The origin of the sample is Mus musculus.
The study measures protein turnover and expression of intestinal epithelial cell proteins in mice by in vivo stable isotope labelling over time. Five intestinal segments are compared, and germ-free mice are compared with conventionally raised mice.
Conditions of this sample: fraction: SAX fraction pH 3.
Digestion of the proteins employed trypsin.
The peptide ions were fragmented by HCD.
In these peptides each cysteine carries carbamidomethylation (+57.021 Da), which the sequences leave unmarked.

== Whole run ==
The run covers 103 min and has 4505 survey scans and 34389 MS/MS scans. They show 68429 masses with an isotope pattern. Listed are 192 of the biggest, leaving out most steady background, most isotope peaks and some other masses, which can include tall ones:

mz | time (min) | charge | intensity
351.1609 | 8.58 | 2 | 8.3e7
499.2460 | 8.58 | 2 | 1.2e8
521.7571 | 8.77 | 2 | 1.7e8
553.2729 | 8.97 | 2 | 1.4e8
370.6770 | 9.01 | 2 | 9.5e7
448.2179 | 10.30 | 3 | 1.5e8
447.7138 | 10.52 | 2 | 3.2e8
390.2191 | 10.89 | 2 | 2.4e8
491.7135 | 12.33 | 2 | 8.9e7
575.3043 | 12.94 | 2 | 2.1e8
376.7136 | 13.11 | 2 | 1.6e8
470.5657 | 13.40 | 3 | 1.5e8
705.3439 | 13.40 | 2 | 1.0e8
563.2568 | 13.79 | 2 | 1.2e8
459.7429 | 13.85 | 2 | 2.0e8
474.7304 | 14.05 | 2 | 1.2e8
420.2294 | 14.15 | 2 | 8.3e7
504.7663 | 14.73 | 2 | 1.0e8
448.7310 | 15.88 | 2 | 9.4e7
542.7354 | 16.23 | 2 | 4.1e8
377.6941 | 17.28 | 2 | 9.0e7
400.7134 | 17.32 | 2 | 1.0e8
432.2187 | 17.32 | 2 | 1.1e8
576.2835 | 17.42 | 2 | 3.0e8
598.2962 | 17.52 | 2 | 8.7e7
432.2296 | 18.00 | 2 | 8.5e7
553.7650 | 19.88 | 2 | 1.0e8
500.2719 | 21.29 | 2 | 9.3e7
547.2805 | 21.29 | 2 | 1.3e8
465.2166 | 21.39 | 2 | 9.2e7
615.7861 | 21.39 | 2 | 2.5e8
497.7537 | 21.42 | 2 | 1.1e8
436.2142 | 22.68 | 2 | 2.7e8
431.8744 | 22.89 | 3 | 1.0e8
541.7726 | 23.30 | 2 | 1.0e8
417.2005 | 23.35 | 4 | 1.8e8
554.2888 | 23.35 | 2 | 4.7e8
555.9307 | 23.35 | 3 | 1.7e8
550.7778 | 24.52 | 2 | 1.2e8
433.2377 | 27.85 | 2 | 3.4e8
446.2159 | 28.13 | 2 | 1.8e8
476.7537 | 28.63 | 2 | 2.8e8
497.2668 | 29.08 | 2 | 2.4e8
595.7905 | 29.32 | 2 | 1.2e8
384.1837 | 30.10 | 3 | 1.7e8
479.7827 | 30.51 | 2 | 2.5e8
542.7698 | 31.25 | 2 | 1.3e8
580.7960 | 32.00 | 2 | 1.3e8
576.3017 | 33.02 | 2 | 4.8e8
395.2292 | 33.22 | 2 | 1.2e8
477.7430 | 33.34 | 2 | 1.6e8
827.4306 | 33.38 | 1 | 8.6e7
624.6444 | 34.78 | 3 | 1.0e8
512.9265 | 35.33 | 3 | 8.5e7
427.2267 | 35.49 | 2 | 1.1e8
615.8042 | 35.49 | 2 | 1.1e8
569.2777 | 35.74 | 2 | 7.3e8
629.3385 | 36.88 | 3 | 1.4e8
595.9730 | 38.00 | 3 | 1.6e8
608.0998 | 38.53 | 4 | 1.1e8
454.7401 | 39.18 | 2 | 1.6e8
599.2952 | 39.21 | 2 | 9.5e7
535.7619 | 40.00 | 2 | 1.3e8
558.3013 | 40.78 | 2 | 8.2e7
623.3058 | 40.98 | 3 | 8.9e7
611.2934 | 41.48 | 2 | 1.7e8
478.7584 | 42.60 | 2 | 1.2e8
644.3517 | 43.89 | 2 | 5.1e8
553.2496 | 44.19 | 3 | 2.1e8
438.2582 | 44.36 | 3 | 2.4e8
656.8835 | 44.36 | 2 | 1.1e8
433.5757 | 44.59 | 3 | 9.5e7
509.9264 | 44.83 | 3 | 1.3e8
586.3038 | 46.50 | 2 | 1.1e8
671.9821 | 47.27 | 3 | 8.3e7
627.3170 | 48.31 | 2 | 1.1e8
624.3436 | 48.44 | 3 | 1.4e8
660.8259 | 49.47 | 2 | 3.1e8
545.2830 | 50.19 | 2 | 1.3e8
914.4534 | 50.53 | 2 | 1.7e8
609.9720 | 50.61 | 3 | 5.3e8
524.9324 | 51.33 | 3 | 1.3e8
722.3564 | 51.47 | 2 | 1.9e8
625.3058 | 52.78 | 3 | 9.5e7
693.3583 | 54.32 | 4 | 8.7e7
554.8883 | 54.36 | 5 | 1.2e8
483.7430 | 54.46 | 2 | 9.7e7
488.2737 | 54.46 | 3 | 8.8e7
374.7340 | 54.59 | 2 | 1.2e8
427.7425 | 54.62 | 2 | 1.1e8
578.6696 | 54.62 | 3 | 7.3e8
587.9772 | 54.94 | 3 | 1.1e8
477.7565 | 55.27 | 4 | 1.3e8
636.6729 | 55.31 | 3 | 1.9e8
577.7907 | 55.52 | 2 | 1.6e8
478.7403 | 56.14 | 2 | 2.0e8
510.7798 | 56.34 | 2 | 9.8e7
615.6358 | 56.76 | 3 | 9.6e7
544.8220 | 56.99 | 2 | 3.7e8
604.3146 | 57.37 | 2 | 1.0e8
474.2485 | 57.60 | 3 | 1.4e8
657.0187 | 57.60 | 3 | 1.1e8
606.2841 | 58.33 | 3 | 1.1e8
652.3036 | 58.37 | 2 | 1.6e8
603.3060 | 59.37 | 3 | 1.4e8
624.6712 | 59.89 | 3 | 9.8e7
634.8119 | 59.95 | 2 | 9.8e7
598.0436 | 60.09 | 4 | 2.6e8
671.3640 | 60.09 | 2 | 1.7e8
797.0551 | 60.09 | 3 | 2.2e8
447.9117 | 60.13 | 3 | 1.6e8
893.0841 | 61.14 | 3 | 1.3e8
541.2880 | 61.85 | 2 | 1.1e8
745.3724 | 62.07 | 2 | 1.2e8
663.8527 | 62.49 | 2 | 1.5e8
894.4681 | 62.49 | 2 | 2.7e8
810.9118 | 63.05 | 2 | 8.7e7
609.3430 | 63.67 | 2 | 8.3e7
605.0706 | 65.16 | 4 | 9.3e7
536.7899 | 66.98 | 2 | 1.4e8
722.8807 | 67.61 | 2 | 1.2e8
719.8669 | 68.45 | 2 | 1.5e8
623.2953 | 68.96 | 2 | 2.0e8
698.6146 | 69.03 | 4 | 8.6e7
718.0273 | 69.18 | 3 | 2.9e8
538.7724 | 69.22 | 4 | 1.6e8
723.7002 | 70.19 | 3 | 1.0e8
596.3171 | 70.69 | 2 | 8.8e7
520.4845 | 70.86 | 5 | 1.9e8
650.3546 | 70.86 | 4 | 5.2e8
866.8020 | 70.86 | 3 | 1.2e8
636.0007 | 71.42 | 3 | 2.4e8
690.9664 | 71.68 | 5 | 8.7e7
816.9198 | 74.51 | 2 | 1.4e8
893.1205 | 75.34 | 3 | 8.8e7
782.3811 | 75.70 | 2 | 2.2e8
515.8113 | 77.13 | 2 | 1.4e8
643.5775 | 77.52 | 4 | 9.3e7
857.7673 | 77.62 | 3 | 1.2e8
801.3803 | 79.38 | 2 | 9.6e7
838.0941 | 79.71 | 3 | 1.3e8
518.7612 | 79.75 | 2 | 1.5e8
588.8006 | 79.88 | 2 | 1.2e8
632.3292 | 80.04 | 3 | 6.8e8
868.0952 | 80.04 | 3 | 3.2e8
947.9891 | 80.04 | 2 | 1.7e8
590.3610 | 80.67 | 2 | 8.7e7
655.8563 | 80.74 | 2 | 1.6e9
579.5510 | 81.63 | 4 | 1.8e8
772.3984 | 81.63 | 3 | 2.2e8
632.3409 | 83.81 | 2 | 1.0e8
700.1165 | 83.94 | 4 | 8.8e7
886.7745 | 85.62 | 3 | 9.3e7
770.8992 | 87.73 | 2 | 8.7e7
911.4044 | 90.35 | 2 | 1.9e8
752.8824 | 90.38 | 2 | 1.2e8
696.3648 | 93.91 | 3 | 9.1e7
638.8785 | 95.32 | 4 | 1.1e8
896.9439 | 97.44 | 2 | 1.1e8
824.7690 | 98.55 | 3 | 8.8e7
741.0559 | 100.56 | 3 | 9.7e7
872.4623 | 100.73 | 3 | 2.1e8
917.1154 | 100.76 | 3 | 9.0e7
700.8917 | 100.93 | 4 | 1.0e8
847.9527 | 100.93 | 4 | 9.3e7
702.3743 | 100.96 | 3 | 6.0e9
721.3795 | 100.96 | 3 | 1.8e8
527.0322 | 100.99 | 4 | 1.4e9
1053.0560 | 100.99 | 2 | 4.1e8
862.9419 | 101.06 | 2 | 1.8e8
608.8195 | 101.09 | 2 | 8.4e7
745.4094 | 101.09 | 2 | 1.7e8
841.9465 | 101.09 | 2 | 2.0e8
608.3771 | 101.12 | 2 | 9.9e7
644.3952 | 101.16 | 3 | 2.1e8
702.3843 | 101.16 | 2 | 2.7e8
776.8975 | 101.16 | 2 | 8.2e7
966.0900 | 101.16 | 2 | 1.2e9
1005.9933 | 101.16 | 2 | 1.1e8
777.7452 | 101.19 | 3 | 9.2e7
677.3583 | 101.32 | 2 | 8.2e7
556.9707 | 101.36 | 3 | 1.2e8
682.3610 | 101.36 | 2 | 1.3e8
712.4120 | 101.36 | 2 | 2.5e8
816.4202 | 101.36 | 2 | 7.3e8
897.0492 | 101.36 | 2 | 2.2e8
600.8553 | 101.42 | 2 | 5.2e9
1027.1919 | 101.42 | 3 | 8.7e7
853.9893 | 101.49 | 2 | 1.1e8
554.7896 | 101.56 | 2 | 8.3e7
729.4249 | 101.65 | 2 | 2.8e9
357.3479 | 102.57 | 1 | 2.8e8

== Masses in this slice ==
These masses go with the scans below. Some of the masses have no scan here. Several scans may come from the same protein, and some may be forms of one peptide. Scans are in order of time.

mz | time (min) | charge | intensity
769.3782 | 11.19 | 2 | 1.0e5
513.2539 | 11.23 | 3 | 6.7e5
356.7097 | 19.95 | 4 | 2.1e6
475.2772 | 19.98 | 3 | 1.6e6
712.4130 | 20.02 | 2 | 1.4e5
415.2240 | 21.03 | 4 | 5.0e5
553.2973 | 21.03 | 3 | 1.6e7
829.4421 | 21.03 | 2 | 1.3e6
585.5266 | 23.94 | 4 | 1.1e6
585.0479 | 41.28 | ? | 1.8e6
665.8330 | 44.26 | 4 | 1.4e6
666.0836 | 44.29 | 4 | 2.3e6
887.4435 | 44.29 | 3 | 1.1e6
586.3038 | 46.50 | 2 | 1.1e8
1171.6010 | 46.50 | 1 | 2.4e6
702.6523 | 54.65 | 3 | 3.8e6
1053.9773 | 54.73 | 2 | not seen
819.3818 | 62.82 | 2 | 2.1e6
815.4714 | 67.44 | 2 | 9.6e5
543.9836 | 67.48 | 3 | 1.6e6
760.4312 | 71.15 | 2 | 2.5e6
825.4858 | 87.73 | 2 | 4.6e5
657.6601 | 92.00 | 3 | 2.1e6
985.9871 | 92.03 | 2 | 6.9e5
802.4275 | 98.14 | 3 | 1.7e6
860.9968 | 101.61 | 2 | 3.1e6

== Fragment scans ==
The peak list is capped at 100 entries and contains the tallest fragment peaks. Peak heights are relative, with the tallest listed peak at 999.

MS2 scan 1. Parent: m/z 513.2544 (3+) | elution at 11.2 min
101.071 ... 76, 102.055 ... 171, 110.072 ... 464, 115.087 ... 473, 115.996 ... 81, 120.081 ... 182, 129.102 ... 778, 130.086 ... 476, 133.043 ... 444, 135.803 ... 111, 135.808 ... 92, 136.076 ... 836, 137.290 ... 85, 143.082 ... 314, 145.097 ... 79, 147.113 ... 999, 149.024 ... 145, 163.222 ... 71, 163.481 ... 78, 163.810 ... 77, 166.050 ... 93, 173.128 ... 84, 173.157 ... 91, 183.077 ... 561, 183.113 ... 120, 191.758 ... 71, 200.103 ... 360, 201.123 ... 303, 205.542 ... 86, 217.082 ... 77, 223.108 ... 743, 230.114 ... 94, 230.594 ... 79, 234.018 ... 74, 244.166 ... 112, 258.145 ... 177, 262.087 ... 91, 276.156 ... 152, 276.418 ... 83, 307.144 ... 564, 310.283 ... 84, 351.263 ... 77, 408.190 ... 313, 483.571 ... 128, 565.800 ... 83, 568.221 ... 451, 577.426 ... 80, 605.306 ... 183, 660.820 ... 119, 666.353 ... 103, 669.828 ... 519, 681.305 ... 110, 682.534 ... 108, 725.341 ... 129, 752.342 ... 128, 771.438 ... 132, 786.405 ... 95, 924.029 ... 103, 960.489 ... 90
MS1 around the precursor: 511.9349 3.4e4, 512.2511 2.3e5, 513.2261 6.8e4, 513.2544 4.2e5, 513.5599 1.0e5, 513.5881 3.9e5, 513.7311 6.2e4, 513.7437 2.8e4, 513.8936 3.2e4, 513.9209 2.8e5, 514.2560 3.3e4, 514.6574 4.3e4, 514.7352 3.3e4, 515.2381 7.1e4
Matches:
- AQETRTVALCTCK	confident
From: CDGSH iron-sulfur domain-containing protein 3, mitochondrial (Cisd3, B1AR13)
Annotated peaks: 101.07: imm. Q, 102.06: imm. E, 129.10: y1-H2O, 130.09: y1-NH3, 133.04: imm. C(cam), 147.11: y1, 183.08: b2-NH3, 200.10: b2, 307.14: y2, 408.19: y3, 568.22: y4, 605.31: y10²⁺, 660.82: y11-H2O²⁺, 669.83: y11²⁺, 681.31: y5, 725.34: y12-NH3²⁺, 752.34: y6, 786.41: b7

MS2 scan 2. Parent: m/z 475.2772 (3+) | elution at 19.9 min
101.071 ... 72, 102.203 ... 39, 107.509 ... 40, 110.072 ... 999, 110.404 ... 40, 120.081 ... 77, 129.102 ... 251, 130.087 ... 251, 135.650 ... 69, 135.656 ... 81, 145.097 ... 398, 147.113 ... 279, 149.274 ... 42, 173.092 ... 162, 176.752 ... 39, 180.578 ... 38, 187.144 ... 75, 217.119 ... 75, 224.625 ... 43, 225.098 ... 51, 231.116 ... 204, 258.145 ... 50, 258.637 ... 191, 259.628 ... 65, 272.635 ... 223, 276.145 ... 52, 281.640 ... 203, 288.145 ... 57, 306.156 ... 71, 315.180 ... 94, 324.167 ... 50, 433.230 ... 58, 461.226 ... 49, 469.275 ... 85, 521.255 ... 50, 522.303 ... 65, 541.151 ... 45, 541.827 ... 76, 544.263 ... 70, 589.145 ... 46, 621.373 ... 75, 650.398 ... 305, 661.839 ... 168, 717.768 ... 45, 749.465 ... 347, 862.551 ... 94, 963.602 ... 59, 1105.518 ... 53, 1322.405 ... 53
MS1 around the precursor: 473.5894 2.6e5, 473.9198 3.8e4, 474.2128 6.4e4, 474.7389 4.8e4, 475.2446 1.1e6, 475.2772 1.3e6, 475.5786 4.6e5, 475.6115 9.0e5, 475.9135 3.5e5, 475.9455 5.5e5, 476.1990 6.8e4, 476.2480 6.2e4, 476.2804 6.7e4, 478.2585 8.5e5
Matches:
- HSVHTLVFRSLK	confident
From: Pleiotropic regulator 1 (Plrg1, Q922V4)
Annotated peaks: 110.07: imm. H, 120.08: imm. F, 129.10: y1-H2O, 130.09: y1-NH3, 147.11: y1, 225.10: b2, 231.12: b4²⁺, 272.64: b5-H2O²⁺, 281.64: b5²⁺, 306.16: b3-H2O, 324.17: b3, 433.23: a4, 461.23: b4, 469.28: p-H2O³⁺, 541.83: y9-H2O²⁺, 544.26: b5-H2O, 650.40: y5, 749.47: y6, 862.55: y7, 963.60: y8

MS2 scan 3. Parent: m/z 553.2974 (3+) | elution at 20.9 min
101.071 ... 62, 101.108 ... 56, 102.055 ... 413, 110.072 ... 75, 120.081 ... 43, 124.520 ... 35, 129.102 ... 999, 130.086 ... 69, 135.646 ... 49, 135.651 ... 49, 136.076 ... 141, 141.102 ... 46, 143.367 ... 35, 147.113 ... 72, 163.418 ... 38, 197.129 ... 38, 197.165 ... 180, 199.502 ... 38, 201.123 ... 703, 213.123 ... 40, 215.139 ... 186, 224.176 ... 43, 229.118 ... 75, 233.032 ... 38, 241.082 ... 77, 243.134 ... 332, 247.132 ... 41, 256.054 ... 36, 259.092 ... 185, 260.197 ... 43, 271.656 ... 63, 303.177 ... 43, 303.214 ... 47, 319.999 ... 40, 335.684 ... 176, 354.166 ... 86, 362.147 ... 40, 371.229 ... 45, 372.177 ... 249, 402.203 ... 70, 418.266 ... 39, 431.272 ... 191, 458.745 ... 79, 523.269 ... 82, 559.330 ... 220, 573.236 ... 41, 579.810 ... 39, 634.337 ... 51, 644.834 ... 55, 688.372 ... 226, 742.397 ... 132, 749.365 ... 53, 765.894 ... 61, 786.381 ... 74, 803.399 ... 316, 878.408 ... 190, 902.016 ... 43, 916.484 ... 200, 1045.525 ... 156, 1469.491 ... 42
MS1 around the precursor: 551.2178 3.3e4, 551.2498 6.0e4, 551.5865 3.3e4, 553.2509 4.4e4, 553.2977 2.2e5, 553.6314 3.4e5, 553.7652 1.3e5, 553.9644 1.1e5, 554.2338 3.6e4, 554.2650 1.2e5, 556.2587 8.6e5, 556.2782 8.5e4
Matches:
- KLEELELDEQQRK	confident
From: Dual specificity mitogen-activated protein kinase kinase 1 (Map2k1, P31938)
Annotated peaks: 101.07: imm. Q, 101.11: a1, 102.06: imm. E, 129.10: y1-H2O, 130.09: y1-NH3, 147.11: y1, 224.18: b2-H2O, 271.66: y4-NH3²⁺, 303.21: y2, 335.68: y5-H2O²⁺, 354.17: int. LEE-H2O, 371.23: b3, 372.18: int. LEE, 402.20: y6²⁺, 431.27: y3, 458.75: y7²⁺, 523.27: y8²⁺, 559.33: y4, 579.81: y9²⁺, 688.37: y5, 742.40: b6, 786.38: y6-NH3, 803.40: y6, 916.48: y7, 1045.53: y8
Probable co-eluting peptide: DIEDESTGLK (2+, m/z 553.76): 229.12: b2, 260.20: y2, 418.27: y4, 634.34: y6, 749.37: y7, 878.41: y8

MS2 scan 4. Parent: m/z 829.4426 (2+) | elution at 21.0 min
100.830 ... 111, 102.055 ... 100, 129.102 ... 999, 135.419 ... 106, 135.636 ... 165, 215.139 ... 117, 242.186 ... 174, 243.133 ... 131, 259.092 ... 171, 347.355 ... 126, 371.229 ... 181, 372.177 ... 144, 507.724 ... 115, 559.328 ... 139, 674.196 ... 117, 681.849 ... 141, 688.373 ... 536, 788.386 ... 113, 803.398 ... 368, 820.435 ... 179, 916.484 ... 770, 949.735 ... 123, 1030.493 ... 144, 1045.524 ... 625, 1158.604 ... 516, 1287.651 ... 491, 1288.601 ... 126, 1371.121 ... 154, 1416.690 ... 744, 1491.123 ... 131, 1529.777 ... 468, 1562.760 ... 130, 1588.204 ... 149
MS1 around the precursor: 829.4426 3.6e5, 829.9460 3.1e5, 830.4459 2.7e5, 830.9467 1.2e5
The same neutral mass as scan 3, at another charge and at about the same time. Shared peaks include scan 3's b3, y4, y5, y6, y7 and y8.
Matches:
- KLEELELDEQQRK	confident
From: Dual specificity mitogen-activated protein kinase kinase 1 (Map2k1, P31938)
Annotated peaks: 102.06: imm. E, 129.10: y1-H2O, 215.14: int. LE-CO, 242.19: b2, 243.13: int. LE, 259.09: int. EE, 371.23: b3, 372.18: int. LEE, 559.33: y4, 688.37: y5, 803.40: y6, 820.44: p-H2O²⁺, 916.48: y7, 1045.52: y8, 1158.60: y9, 1287.65: y10, 1416.69: y11, 1529.78: y12

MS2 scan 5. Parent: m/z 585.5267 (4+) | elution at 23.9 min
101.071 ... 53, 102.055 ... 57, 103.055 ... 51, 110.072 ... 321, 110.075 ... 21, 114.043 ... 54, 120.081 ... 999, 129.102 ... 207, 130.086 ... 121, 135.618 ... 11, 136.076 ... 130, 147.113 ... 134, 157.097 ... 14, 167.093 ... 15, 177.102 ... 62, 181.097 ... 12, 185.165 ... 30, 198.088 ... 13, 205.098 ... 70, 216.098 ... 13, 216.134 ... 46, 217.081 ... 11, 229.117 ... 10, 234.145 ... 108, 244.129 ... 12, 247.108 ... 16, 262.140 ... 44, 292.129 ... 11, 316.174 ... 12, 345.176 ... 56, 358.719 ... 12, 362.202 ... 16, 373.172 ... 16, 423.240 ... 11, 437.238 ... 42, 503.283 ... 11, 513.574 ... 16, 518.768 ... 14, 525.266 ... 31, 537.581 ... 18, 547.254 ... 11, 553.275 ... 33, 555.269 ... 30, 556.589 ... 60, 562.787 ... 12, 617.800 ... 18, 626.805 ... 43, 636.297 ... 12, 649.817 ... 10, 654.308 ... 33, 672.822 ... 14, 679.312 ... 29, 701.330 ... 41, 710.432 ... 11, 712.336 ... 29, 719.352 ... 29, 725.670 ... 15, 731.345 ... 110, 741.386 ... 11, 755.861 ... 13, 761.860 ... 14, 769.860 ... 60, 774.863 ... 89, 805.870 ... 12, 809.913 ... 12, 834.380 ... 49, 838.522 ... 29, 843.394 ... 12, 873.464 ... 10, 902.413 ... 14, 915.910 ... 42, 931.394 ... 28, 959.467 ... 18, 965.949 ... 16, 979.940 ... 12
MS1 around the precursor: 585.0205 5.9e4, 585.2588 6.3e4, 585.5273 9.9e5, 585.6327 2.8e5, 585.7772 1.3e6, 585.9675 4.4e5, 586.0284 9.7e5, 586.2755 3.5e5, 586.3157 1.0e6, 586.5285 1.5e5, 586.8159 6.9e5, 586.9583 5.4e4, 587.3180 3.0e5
Matches:
- FGVEQDRMDRSAVGHEYQSK	confident
From: Src substrate cortactin (Cttn, Q60598)
Annotated peaks: 101.07: imm. Q, 102.06: imm. E, 110.07: imm. H, 120.08: imm. F, 129.10: y1-H2O, 130.09: y1-NH3, 136.08: imm. Y, 147.11: y1, 157.10: int. GV, 177.10: a2, 198.09: int. QS-H2O, 205.10: b2, 216.10: int. QS, 216.13: y2-H2O, 229.12: int. VE, 234.15: y2, 292.13: int. YQ, 345.18: y3-NH3, 362.20: y3, 525.27: y4, 555.27: y14³⁺, 636.30: y16³⁺, 654.31: y5, 679.31: y17³⁺, 712.34: y18³⁺, 731.35: y19³⁺, 774.86: b14²⁺, 834.38: b15-H2O²⁺, 843.39: b15²⁺

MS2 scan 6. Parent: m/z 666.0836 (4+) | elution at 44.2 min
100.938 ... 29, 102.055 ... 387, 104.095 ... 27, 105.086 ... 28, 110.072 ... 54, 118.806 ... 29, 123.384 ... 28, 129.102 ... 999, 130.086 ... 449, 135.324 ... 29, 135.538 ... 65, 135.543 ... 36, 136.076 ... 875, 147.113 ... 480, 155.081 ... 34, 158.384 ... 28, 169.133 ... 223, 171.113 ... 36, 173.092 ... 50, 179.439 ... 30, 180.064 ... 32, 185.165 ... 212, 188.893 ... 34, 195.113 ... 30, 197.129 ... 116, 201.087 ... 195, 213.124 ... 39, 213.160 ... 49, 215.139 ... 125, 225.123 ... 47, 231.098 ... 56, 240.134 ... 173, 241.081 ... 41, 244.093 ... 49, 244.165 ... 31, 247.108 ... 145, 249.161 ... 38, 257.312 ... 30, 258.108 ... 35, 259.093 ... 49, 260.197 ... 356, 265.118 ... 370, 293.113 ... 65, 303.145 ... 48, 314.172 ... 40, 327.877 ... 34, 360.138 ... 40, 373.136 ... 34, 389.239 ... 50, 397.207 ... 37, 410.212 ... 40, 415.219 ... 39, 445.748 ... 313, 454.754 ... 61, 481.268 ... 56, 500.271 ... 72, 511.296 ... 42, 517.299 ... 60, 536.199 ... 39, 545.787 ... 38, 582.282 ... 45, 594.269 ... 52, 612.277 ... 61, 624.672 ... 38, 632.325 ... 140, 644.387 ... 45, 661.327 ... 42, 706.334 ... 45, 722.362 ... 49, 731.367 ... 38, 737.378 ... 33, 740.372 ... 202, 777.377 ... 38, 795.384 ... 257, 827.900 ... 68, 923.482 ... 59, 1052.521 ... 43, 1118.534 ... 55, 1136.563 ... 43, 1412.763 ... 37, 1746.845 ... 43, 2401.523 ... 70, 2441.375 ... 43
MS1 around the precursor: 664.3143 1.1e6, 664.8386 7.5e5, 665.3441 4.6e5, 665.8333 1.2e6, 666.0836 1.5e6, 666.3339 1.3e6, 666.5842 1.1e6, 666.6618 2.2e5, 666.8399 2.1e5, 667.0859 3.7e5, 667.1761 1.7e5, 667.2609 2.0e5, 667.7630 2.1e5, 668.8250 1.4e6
Matches:
- EYYRKPVAELTEEEKYDQELK picked at isotope +1	confident
From: Small ribosomal subunit protein uS7m (Mrps7, Q80X85)
Annotated peaks: 102.06: a1, 129.10: y1-H2O, 130.09: y1-NH3, 136.08: imm. Y, 147.11: y1, 169.13: int. PV-CO, 171.11: int. VA, 173.09: int. AE-CO, 197.13: int. PV, 201.09: int. AE, 215.14: int. LT, 231.10: int. TE, 241.08: int. EE-H2O, 244.09: int. DQ, 258.11: int. QE, 259.09: int. EE, 260.20: y2, 265.12: a2, 293.11: b2, 314.17: int. AEL, 360.14: int. TEE, 373.14: int. DQE, 389.24: y3, 397.21: int. PVAE, 410.21: b6-H2O²⁺, 415.22: int. AELT, 500.27: y4-NH3, 517.30: y4, 536.20: int. YDQE, 582.28: y9-H2O²⁺, 594.27: b4-H2O, 612.28: b4, 632.33: y5, 661.33: p-H2O⁴⁺, 706.33: y11²⁺, 722.36: b5-H2O, 731.37: b12-H2O²⁺, 740.37: b5, 777.38: y6-H2O, 795.38: y6, 923.48: y7, 1052.52: y8, 1136.56: b9

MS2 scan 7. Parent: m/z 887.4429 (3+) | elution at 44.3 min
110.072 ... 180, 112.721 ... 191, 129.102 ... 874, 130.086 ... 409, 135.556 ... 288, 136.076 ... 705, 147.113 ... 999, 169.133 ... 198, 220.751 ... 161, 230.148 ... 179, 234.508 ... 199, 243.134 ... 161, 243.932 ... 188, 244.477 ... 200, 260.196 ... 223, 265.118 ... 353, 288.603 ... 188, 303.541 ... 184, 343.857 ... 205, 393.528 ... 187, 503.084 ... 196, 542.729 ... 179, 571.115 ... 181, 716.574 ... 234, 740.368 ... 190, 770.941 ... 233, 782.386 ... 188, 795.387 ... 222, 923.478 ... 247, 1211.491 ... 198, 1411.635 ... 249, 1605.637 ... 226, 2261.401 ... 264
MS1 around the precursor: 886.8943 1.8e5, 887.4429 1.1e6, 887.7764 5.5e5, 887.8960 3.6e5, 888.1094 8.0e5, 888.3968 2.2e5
Matches:
- EYYRKPVAELTEEEKYDQELK	probable
From: Small ribosomal subunit protein uS7m (Mrps7, Q80X85)
Annotated peaks: 129.10: y1-H2O, 130.09: y1-NH3, 136.08: imm. Y, 147.11: y1, 260.20: y2, 265.12: a2, 740.37: b5, 795.39: y6, 923.48: y7, 1411.64: y11

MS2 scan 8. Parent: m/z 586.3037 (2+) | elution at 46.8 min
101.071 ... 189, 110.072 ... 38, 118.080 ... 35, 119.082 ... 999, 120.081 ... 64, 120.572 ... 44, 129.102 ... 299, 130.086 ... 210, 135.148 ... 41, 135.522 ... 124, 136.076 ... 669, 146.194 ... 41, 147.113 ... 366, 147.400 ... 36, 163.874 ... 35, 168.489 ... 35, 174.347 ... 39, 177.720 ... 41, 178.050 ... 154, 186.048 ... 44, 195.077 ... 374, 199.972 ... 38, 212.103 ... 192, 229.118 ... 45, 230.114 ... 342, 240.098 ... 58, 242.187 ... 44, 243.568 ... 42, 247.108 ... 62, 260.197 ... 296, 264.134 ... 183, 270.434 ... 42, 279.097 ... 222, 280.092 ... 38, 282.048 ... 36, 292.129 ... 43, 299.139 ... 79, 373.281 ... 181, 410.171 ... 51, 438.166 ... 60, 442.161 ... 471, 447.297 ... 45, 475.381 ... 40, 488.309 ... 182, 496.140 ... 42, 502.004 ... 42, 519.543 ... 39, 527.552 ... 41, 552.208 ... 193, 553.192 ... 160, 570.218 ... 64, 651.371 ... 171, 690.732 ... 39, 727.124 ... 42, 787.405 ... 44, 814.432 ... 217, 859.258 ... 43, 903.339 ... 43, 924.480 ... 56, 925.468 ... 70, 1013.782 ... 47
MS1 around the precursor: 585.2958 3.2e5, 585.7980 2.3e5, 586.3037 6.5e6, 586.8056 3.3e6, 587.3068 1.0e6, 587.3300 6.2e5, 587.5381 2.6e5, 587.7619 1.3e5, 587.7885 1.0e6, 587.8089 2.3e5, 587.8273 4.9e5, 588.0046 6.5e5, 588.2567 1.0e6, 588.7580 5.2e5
Matches:
- TQQYYDILK	confident
From: Medium-chain acyl-CoA ligase ACSF2, mitochondrial (Acsf2, Q8VCW8)
Annotated peaks: 101.07: imm. Q, 129.10: y1-H2O, 130.09: y1-NH3, 136.08: imm. Y, 147.11: y1, 212.10: b2-H2O, 230.11: b2, 242.19: y2-H2O, 260.20: y2, 373.28: y3, 442.16: int. YYD, 488.31: y4, 570.22: int. QYYD, 651.37: y5, 814.43: y6, 924.48: y7-H2O, 925.47: y7-NH3

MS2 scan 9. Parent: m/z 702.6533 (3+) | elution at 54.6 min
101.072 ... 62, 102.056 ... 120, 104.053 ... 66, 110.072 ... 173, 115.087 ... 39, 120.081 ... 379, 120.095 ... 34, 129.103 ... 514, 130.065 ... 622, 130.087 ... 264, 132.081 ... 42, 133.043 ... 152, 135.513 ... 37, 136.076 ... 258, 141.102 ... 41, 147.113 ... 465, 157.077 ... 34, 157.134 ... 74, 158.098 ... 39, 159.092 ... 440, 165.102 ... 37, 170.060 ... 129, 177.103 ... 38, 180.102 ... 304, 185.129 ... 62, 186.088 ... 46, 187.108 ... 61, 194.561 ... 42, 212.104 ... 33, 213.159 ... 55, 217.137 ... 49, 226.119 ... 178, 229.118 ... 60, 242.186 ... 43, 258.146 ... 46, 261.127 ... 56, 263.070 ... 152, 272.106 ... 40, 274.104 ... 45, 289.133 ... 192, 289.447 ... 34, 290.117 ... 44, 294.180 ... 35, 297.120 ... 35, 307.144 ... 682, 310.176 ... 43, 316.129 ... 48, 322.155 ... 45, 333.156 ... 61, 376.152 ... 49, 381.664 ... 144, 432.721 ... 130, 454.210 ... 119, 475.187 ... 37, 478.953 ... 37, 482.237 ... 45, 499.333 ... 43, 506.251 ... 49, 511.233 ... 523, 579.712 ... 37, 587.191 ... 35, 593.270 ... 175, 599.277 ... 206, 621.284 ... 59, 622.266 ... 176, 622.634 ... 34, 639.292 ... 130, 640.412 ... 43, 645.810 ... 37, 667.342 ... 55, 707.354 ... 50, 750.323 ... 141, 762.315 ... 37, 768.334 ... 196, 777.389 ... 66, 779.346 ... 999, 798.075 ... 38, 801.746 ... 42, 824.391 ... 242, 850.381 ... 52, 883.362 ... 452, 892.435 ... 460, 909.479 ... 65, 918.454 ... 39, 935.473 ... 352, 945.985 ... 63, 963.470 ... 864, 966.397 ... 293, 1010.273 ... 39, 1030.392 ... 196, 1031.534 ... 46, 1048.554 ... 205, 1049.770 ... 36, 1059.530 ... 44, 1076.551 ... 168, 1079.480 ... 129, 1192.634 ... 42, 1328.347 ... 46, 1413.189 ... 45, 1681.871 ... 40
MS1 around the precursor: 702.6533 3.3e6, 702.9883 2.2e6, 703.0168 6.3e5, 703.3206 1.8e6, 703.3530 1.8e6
Matches:
- WYRTGDIALM[Oxidation]DEQGFCK	confident
From: Medium-chain acyl-CoA ligase ACSF2, mitochondrial (Acsf2, Q8VCW8)
Annotated peaks: 101.07: imm. Q, 102.06: imm. E, 104.05: imm. M, 120.08: imm. F, 129.10: y1-H2O, 130.09: y1-NH3, 133.04: imm. C(cam), 136.08: imm. Y, 147.11: y1, 157.13: int. IA-CO, 159.09: imm. W, 185.13: int. IA, 186.09: int. QG, 229.12: int. DI, 261.13: int. LM[Oxidation], 263.07: int. M[Oxidation]D, 274.10: int. TGD, 289.13: y2-H2O, 290.12: y2-NH3, 307.14: y2, 322.16: a2, 333.16: int. QGF, 376.15: int. LM[Oxidation]D, 381.66: b6-NH3²⁺, 454.21: y3, 482.24: b8²⁺, 506.25: b3, 511.23: y4, 622.27: y5-NH3, 639.29: y5, 750.32: y13²⁺, 762.32: b6-NH3, 768.33: y6, 779.35: b6, 883.36: y7, 892.44: b7, 935.47: a8, 963.47: b8, 966.40: y8-CH4SO, 1030.39: y8, 1048.55: a9, 1059.53: b9-NH3, 1076.55: b9, 1079.48: y9-CH4SO

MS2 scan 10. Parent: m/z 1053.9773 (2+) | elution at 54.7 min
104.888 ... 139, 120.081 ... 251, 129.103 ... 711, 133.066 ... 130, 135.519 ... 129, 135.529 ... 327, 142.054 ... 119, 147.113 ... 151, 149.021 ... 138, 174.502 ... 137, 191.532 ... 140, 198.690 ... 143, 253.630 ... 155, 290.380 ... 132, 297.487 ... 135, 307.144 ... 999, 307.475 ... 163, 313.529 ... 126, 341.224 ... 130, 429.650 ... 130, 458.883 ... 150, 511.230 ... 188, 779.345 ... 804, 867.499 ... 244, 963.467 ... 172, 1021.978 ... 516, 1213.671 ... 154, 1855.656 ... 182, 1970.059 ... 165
Matches:
- WYRTGDIALM[Oxidation]DEQGFCK picked at isotope +1	probable
From: Medium-chain acyl-CoA ligase ACSF2, mitochondrial (Acsf2, Q8VCW8)
Annotated peaks: 120.08: imm. F, 129.10: y1-H2O, 147.11: y1, 307.14: y2, 511.23: y4, 779.35: b6, 963.47: b8

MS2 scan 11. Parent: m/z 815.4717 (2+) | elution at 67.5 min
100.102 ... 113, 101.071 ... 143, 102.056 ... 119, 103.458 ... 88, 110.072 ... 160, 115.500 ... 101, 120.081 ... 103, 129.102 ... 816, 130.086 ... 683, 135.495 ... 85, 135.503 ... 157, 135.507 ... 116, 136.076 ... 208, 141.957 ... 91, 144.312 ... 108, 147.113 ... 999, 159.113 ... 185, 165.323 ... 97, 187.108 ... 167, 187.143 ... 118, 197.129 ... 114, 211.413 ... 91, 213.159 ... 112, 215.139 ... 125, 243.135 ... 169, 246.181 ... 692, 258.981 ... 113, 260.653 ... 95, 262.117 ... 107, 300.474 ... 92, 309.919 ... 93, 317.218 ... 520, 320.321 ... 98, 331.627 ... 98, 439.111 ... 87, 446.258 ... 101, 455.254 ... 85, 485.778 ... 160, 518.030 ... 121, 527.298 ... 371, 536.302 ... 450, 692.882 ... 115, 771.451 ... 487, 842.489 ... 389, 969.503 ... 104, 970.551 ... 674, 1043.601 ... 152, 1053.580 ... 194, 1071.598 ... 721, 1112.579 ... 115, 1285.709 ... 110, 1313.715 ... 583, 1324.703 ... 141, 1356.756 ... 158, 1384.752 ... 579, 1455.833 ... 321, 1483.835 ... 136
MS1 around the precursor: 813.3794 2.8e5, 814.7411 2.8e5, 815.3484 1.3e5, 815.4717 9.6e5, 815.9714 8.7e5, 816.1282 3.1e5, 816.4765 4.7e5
Matches:
- VLARSLMAQTLEAVK	confident
From: Small ribosomal subunit protein uS7m (Mrps7, Q80X85)
Annotated peaks: 101.07: imm. Q, 102.06: imm. E, 129.10: y1-H2O, 130.09: y1-NH3, 147.11: y1, 187.14: int. TL-CO, 197.13: int. TL-H2O, 213.16: b2, 215.14: int. TL, 243.14: int. LE, 246.18: y2, 317.22: y3, 446.26: y4, 485.78: b9²⁺, 527.30: b10-H2O²⁺, 536.30: b10²⁺, 692.88: b13²⁺, 771.45: b7, 842.49: b8, 970.55: b9, 1043.60: a10, 1053.58: b10-H2O, 1071.60: b10, 1313.72: b12, 1356.76: a13, 1384.75: b13, 1455.83: a14, 1483.84: b14

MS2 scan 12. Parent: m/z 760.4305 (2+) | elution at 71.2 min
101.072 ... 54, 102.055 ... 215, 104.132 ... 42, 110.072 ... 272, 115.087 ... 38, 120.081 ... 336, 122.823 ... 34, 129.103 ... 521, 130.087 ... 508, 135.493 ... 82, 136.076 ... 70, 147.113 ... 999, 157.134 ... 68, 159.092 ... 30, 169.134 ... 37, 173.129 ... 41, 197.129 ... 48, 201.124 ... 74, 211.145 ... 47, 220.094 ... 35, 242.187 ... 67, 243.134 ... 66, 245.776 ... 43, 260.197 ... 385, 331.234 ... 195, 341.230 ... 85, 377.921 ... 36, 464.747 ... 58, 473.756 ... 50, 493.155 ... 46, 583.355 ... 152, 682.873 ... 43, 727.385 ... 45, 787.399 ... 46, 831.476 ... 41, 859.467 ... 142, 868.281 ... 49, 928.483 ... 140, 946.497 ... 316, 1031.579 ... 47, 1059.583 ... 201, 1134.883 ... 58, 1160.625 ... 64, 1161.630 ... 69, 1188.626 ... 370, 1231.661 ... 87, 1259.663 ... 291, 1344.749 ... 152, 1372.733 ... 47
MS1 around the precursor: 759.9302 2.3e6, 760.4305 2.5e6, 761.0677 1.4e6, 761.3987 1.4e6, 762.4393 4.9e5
Matches:
- LARLEFESLEALK picked at isotope +1	confident
From: Anoctamin-10 (Ano10, Q8BH79)
Annotated peaks: 102.06: imm. E, 120.08: imm. F, 129.10: y1-H2O, 130.09: y1-NH3, 147.11: y1, 157.13: a2, 173.13: int. SL-CO, 201.12: int. SL, 242.19: y2-H2O, 243.13: int. LE, 260.20: y2, 331.23: y3, 341.23: b3, 464.75: b8-H2O²⁺, 473.76: b8²⁺, 583.36: b5, 831.48: a7, 859.47: b7, 928.48: b8-H2O, 946.50: b8, 1059.58: b9, 1160.63: y10-H2O, 1161.63: y10-H2O iso1, 1188.63: b10, 1231.66: a11, 1259.66: b11

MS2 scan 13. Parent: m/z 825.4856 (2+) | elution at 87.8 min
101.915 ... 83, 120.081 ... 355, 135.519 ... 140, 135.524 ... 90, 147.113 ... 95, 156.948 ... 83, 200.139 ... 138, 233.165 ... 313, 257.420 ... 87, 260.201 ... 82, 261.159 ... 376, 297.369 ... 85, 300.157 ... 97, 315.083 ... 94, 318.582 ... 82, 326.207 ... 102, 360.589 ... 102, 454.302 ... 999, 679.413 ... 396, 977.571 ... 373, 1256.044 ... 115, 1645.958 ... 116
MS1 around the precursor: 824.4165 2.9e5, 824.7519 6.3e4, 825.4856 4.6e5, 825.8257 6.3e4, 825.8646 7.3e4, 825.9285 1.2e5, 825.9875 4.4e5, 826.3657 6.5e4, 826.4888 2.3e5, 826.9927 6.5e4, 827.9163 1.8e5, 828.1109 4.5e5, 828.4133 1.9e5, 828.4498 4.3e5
Matches:
- LFVEALGQIGPAPPLK	probable
From: Multifunctional protein CAD (Cad, B2RQC6)
Annotated peaks: 120.08: imm. F, 147.11: y1, 233.17: a2, 261.16: b2, 300.16: int. VEA, 454.30: y4, 679.41: y7, 977.57: y10

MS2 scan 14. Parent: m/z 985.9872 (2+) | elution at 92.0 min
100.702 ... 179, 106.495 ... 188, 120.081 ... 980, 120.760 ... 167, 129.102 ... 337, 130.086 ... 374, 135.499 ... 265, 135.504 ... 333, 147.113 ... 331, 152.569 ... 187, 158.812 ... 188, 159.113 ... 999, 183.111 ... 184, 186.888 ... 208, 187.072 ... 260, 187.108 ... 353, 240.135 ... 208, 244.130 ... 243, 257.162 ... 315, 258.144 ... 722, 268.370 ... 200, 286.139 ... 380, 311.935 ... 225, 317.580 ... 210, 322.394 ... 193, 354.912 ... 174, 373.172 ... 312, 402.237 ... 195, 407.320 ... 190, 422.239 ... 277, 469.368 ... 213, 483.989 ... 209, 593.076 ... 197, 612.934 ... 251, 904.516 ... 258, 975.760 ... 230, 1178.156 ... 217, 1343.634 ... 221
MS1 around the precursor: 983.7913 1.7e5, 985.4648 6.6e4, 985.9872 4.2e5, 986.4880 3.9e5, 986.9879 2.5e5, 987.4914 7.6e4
Matches:
- SVGEVMGIGRSFEEAFQK	probable
From: Multifunctional protein CAD (Cad, B2RQC6)
Annotated peaks: 120.08: imm. F, 129.10: y1-H2O, 130.09: y1-NH3, 147.11: y1, 159.11: a2, 187.07: int. GE, 187.11: b2, 244.13: b3, 257.16: y2-H2O, 258.14: y2-NH3, 286.14: int. VGE, 373.17: b4, 422.24: y3

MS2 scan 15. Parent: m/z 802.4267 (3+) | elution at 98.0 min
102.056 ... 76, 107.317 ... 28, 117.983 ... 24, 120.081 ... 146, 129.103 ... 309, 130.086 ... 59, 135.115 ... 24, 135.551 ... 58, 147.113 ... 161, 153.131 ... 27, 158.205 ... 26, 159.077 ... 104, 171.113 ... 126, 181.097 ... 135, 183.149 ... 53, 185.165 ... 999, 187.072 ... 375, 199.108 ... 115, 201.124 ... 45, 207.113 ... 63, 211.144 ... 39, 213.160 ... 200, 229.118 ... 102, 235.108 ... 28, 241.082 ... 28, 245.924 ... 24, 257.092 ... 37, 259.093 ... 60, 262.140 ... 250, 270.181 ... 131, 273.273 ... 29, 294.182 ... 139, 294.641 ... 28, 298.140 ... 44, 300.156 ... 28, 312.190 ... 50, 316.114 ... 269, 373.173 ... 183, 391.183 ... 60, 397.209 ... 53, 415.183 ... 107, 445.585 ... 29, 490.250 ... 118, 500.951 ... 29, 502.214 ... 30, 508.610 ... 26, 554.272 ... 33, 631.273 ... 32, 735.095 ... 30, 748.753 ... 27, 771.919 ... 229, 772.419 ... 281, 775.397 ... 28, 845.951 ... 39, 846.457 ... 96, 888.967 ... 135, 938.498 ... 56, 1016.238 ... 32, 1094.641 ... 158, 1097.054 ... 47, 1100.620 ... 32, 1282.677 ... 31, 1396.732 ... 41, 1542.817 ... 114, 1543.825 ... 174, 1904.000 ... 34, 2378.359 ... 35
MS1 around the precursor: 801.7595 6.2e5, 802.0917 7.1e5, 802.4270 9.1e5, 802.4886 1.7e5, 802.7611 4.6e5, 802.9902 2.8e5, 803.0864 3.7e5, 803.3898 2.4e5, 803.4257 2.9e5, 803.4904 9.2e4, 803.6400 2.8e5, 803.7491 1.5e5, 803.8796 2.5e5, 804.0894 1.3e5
Matches:
- VLGEEVSFPLTMGRLGQVVEDK picked at isotope +2	probable
From: cGMP-dependent 3',5'-cyclic phosphodiesterase (Pde2a, Q922S4)
Annotated peaks: 102.06: imm. E, 120.08: imm. F, 129.10: y1-H2O, 130.09: y1-NH3, 147.11: y1, 159.08: int. GE-CO, 171.11: int. LG, 183.15: int. PL-CO, 185.17: a2, 187.07: int. GE, 201.12: int. EV-CO, 207.11: int. SF-CO, 211.14: int. PL, 213.16: b2, 229.12: int. EV, 235.11: int. SF, 241.08: int. EE-H2O, 259.09: int. EE, 262.14: y2, 270.18: b3, 294.18: int. PLT-H2O, 300.16: int. LGE, 312.19: int. PLT, 316.11: int. GEE, 373.17: y3-H2O, 391.18: y3, 415.18: int. GEEV, 490.25: y4, 771.92: y14²⁺, 772.42: y14²⁺ iso1, 888.97: y16²⁺, 938.50: y17²⁺, 1542.82: y14, 1543.83: y14 iso1

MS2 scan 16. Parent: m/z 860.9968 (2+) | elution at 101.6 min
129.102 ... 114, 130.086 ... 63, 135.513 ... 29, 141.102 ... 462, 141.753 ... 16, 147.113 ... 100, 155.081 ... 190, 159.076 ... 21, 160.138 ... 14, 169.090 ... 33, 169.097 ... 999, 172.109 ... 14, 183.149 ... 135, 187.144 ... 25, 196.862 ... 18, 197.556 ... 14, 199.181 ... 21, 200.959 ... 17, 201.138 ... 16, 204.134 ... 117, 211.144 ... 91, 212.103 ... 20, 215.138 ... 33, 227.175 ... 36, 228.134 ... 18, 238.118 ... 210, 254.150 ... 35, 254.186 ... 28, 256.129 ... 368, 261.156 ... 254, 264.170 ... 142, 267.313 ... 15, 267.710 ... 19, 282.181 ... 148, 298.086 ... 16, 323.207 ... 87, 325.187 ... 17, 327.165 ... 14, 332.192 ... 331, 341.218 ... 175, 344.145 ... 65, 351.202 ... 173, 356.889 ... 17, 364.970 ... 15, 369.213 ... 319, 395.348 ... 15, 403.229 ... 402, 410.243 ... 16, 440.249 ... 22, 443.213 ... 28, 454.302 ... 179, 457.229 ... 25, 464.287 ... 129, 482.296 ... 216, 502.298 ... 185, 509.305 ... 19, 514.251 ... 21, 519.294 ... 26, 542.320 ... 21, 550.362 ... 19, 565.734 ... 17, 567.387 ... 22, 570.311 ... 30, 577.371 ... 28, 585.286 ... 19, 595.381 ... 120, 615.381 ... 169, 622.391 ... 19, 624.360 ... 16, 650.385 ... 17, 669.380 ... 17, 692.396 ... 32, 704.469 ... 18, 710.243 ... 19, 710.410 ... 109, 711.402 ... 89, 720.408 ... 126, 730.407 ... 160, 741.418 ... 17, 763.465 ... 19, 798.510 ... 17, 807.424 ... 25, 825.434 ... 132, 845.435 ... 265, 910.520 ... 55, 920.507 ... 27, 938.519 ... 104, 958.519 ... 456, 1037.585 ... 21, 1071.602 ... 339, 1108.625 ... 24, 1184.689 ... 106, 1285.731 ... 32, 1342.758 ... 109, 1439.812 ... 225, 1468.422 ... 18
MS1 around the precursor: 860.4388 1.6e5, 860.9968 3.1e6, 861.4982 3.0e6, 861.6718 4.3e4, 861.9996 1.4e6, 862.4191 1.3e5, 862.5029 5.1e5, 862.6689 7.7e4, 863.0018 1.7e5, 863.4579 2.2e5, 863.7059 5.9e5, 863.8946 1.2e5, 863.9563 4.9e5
Matches:
- APLPGTLLLDDIVAAGGK	confident
From: Medium-chain acyl-CoA ligase ACSF2, mitochondrial (Acsf2, Q8VCW8)
Annotated peaks: 129.10: y1-H2O, 130.09: y1-NH3, 141.10: a2, 147.11: y1, 155.08: int. PG, 159.08: int. GT, 169.10: b2, 183.15: int. PL-CO, 187.14: int. TL-CO, 199.18: int. LL-CO, 204.13: y2, 211.14: int. PL, 215.14: int. TL, 227.18: int. LL, 238.12: int. PGT-H2O, 254.19: a3, 256.13: int. PGT, 261.16: y3, 264.17: b3-H2O, 282.18: b3, 332.19: y4, 344.15: int. LDD, 369.21: int. LPGT, 403.23: y5, 443.21: int. DDIV, 457.23: int. LLDD, 482.30: int. PGTLL, 502.30: y6, 519.29: b6-H2O, 595.38: int. PGTLLL, 615.38: y7, 622.39: a7, 650.39: b7, 711.40: y15-H2O²⁺, 720.41: y15²⁺, 730.41: y8, 763.47: b8, 845.44: y9, 958.52: y10, 1071.60: y11, 1184.69: y12, 1285.73: y13, 1342.76: y14, 1439.81: y15

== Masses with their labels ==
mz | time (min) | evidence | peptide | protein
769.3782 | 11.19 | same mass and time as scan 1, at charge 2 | AQETRTVALCTCK | Cisd3
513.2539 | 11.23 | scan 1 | AQETRTVALCTCK | Cisd3
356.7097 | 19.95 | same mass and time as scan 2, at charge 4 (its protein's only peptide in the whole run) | HSVHTLVFRSLK | Plrg1 (rests on one peptide)
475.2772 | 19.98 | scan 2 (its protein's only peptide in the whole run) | HSVHTLVFRSLK | Plrg1 (rests on one peptide)
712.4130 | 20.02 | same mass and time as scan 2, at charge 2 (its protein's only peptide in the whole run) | HSVHTLVFRSLK | Plrg1 (rests on one peptide)
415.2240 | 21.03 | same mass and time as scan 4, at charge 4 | KLEELELDEQQRK | Map2k1
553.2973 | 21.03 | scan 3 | KLEELELDEQQRK | Map2k1
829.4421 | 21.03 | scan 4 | KLEELELDEQQRK | Map2k1
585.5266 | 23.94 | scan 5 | FGVEQDRMDRSAVGHEYQSK | Cttn
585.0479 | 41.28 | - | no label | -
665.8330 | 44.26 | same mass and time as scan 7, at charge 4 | EYYRKPVAELTEEEKYDQELK | Mrps7
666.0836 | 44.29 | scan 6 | EYYRKPVAELTEEEKYDQELK picked at isotope +1 | Mrps7
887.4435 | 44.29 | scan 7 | EYYRKPVAELTEEEKYDQELK | Mrps7
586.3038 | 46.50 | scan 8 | TQQYYDILK | Acsf2
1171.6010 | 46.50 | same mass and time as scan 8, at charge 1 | TQQYYDILK | Acsf2
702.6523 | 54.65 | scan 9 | WYRTGDIALM[Oxidation]DEQGFCK | Acsf2
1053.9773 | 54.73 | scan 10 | WYRTGDIALM[Oxidation]DEQGFCK picked at isotope +1 | Acsf2
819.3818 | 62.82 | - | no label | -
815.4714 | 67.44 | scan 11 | VLARSLMAQTLEAVK | Mrps7
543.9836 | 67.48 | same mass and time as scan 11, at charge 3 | VLARSLMAQTLEAVK | Mrps7
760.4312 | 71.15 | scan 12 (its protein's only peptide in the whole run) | LARLEFESLEALK picked at isotope +1 | Ano10 (rests on one peptide)
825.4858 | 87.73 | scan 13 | LFVEALGQIGPAPPLK | Cad
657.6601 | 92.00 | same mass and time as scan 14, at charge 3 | SVGEVMGIGRSFEEAFQK | Cad
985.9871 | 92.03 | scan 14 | SVGEVMGIGRSFEEAFQK | Cad
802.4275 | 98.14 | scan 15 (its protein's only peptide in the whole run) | VLGEEVSFPLTMGRLGQVVEDK picked at isotope +2 | Pde2a (rests on one peptide)
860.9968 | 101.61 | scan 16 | APLPGTLLLDDIVAAGGK | Acsf2

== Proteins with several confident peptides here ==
- Scans 6, 7 and 11: 2 peptides of Small ribosomal subunit protein uS7m (Mrps7, Q80X85). These scans cover residues 49-69 and 105-119 of its 242 residues.
- Scans 8, 9, 10 and 16: 3 peptides of Medium-chain acyl-CoA ligase ACSF2, mitochondrial (Acsf2, Q8VCW8). These scans cover residues 183-191, 221-238 and 488-504 of its 615 residues.
- Scans 13 and 14: 2 peptides of Multifunctional protein CAD (Cad, B2RQC6). These scans cover residues 761-778 and 1435-1450 of its 2225 residues.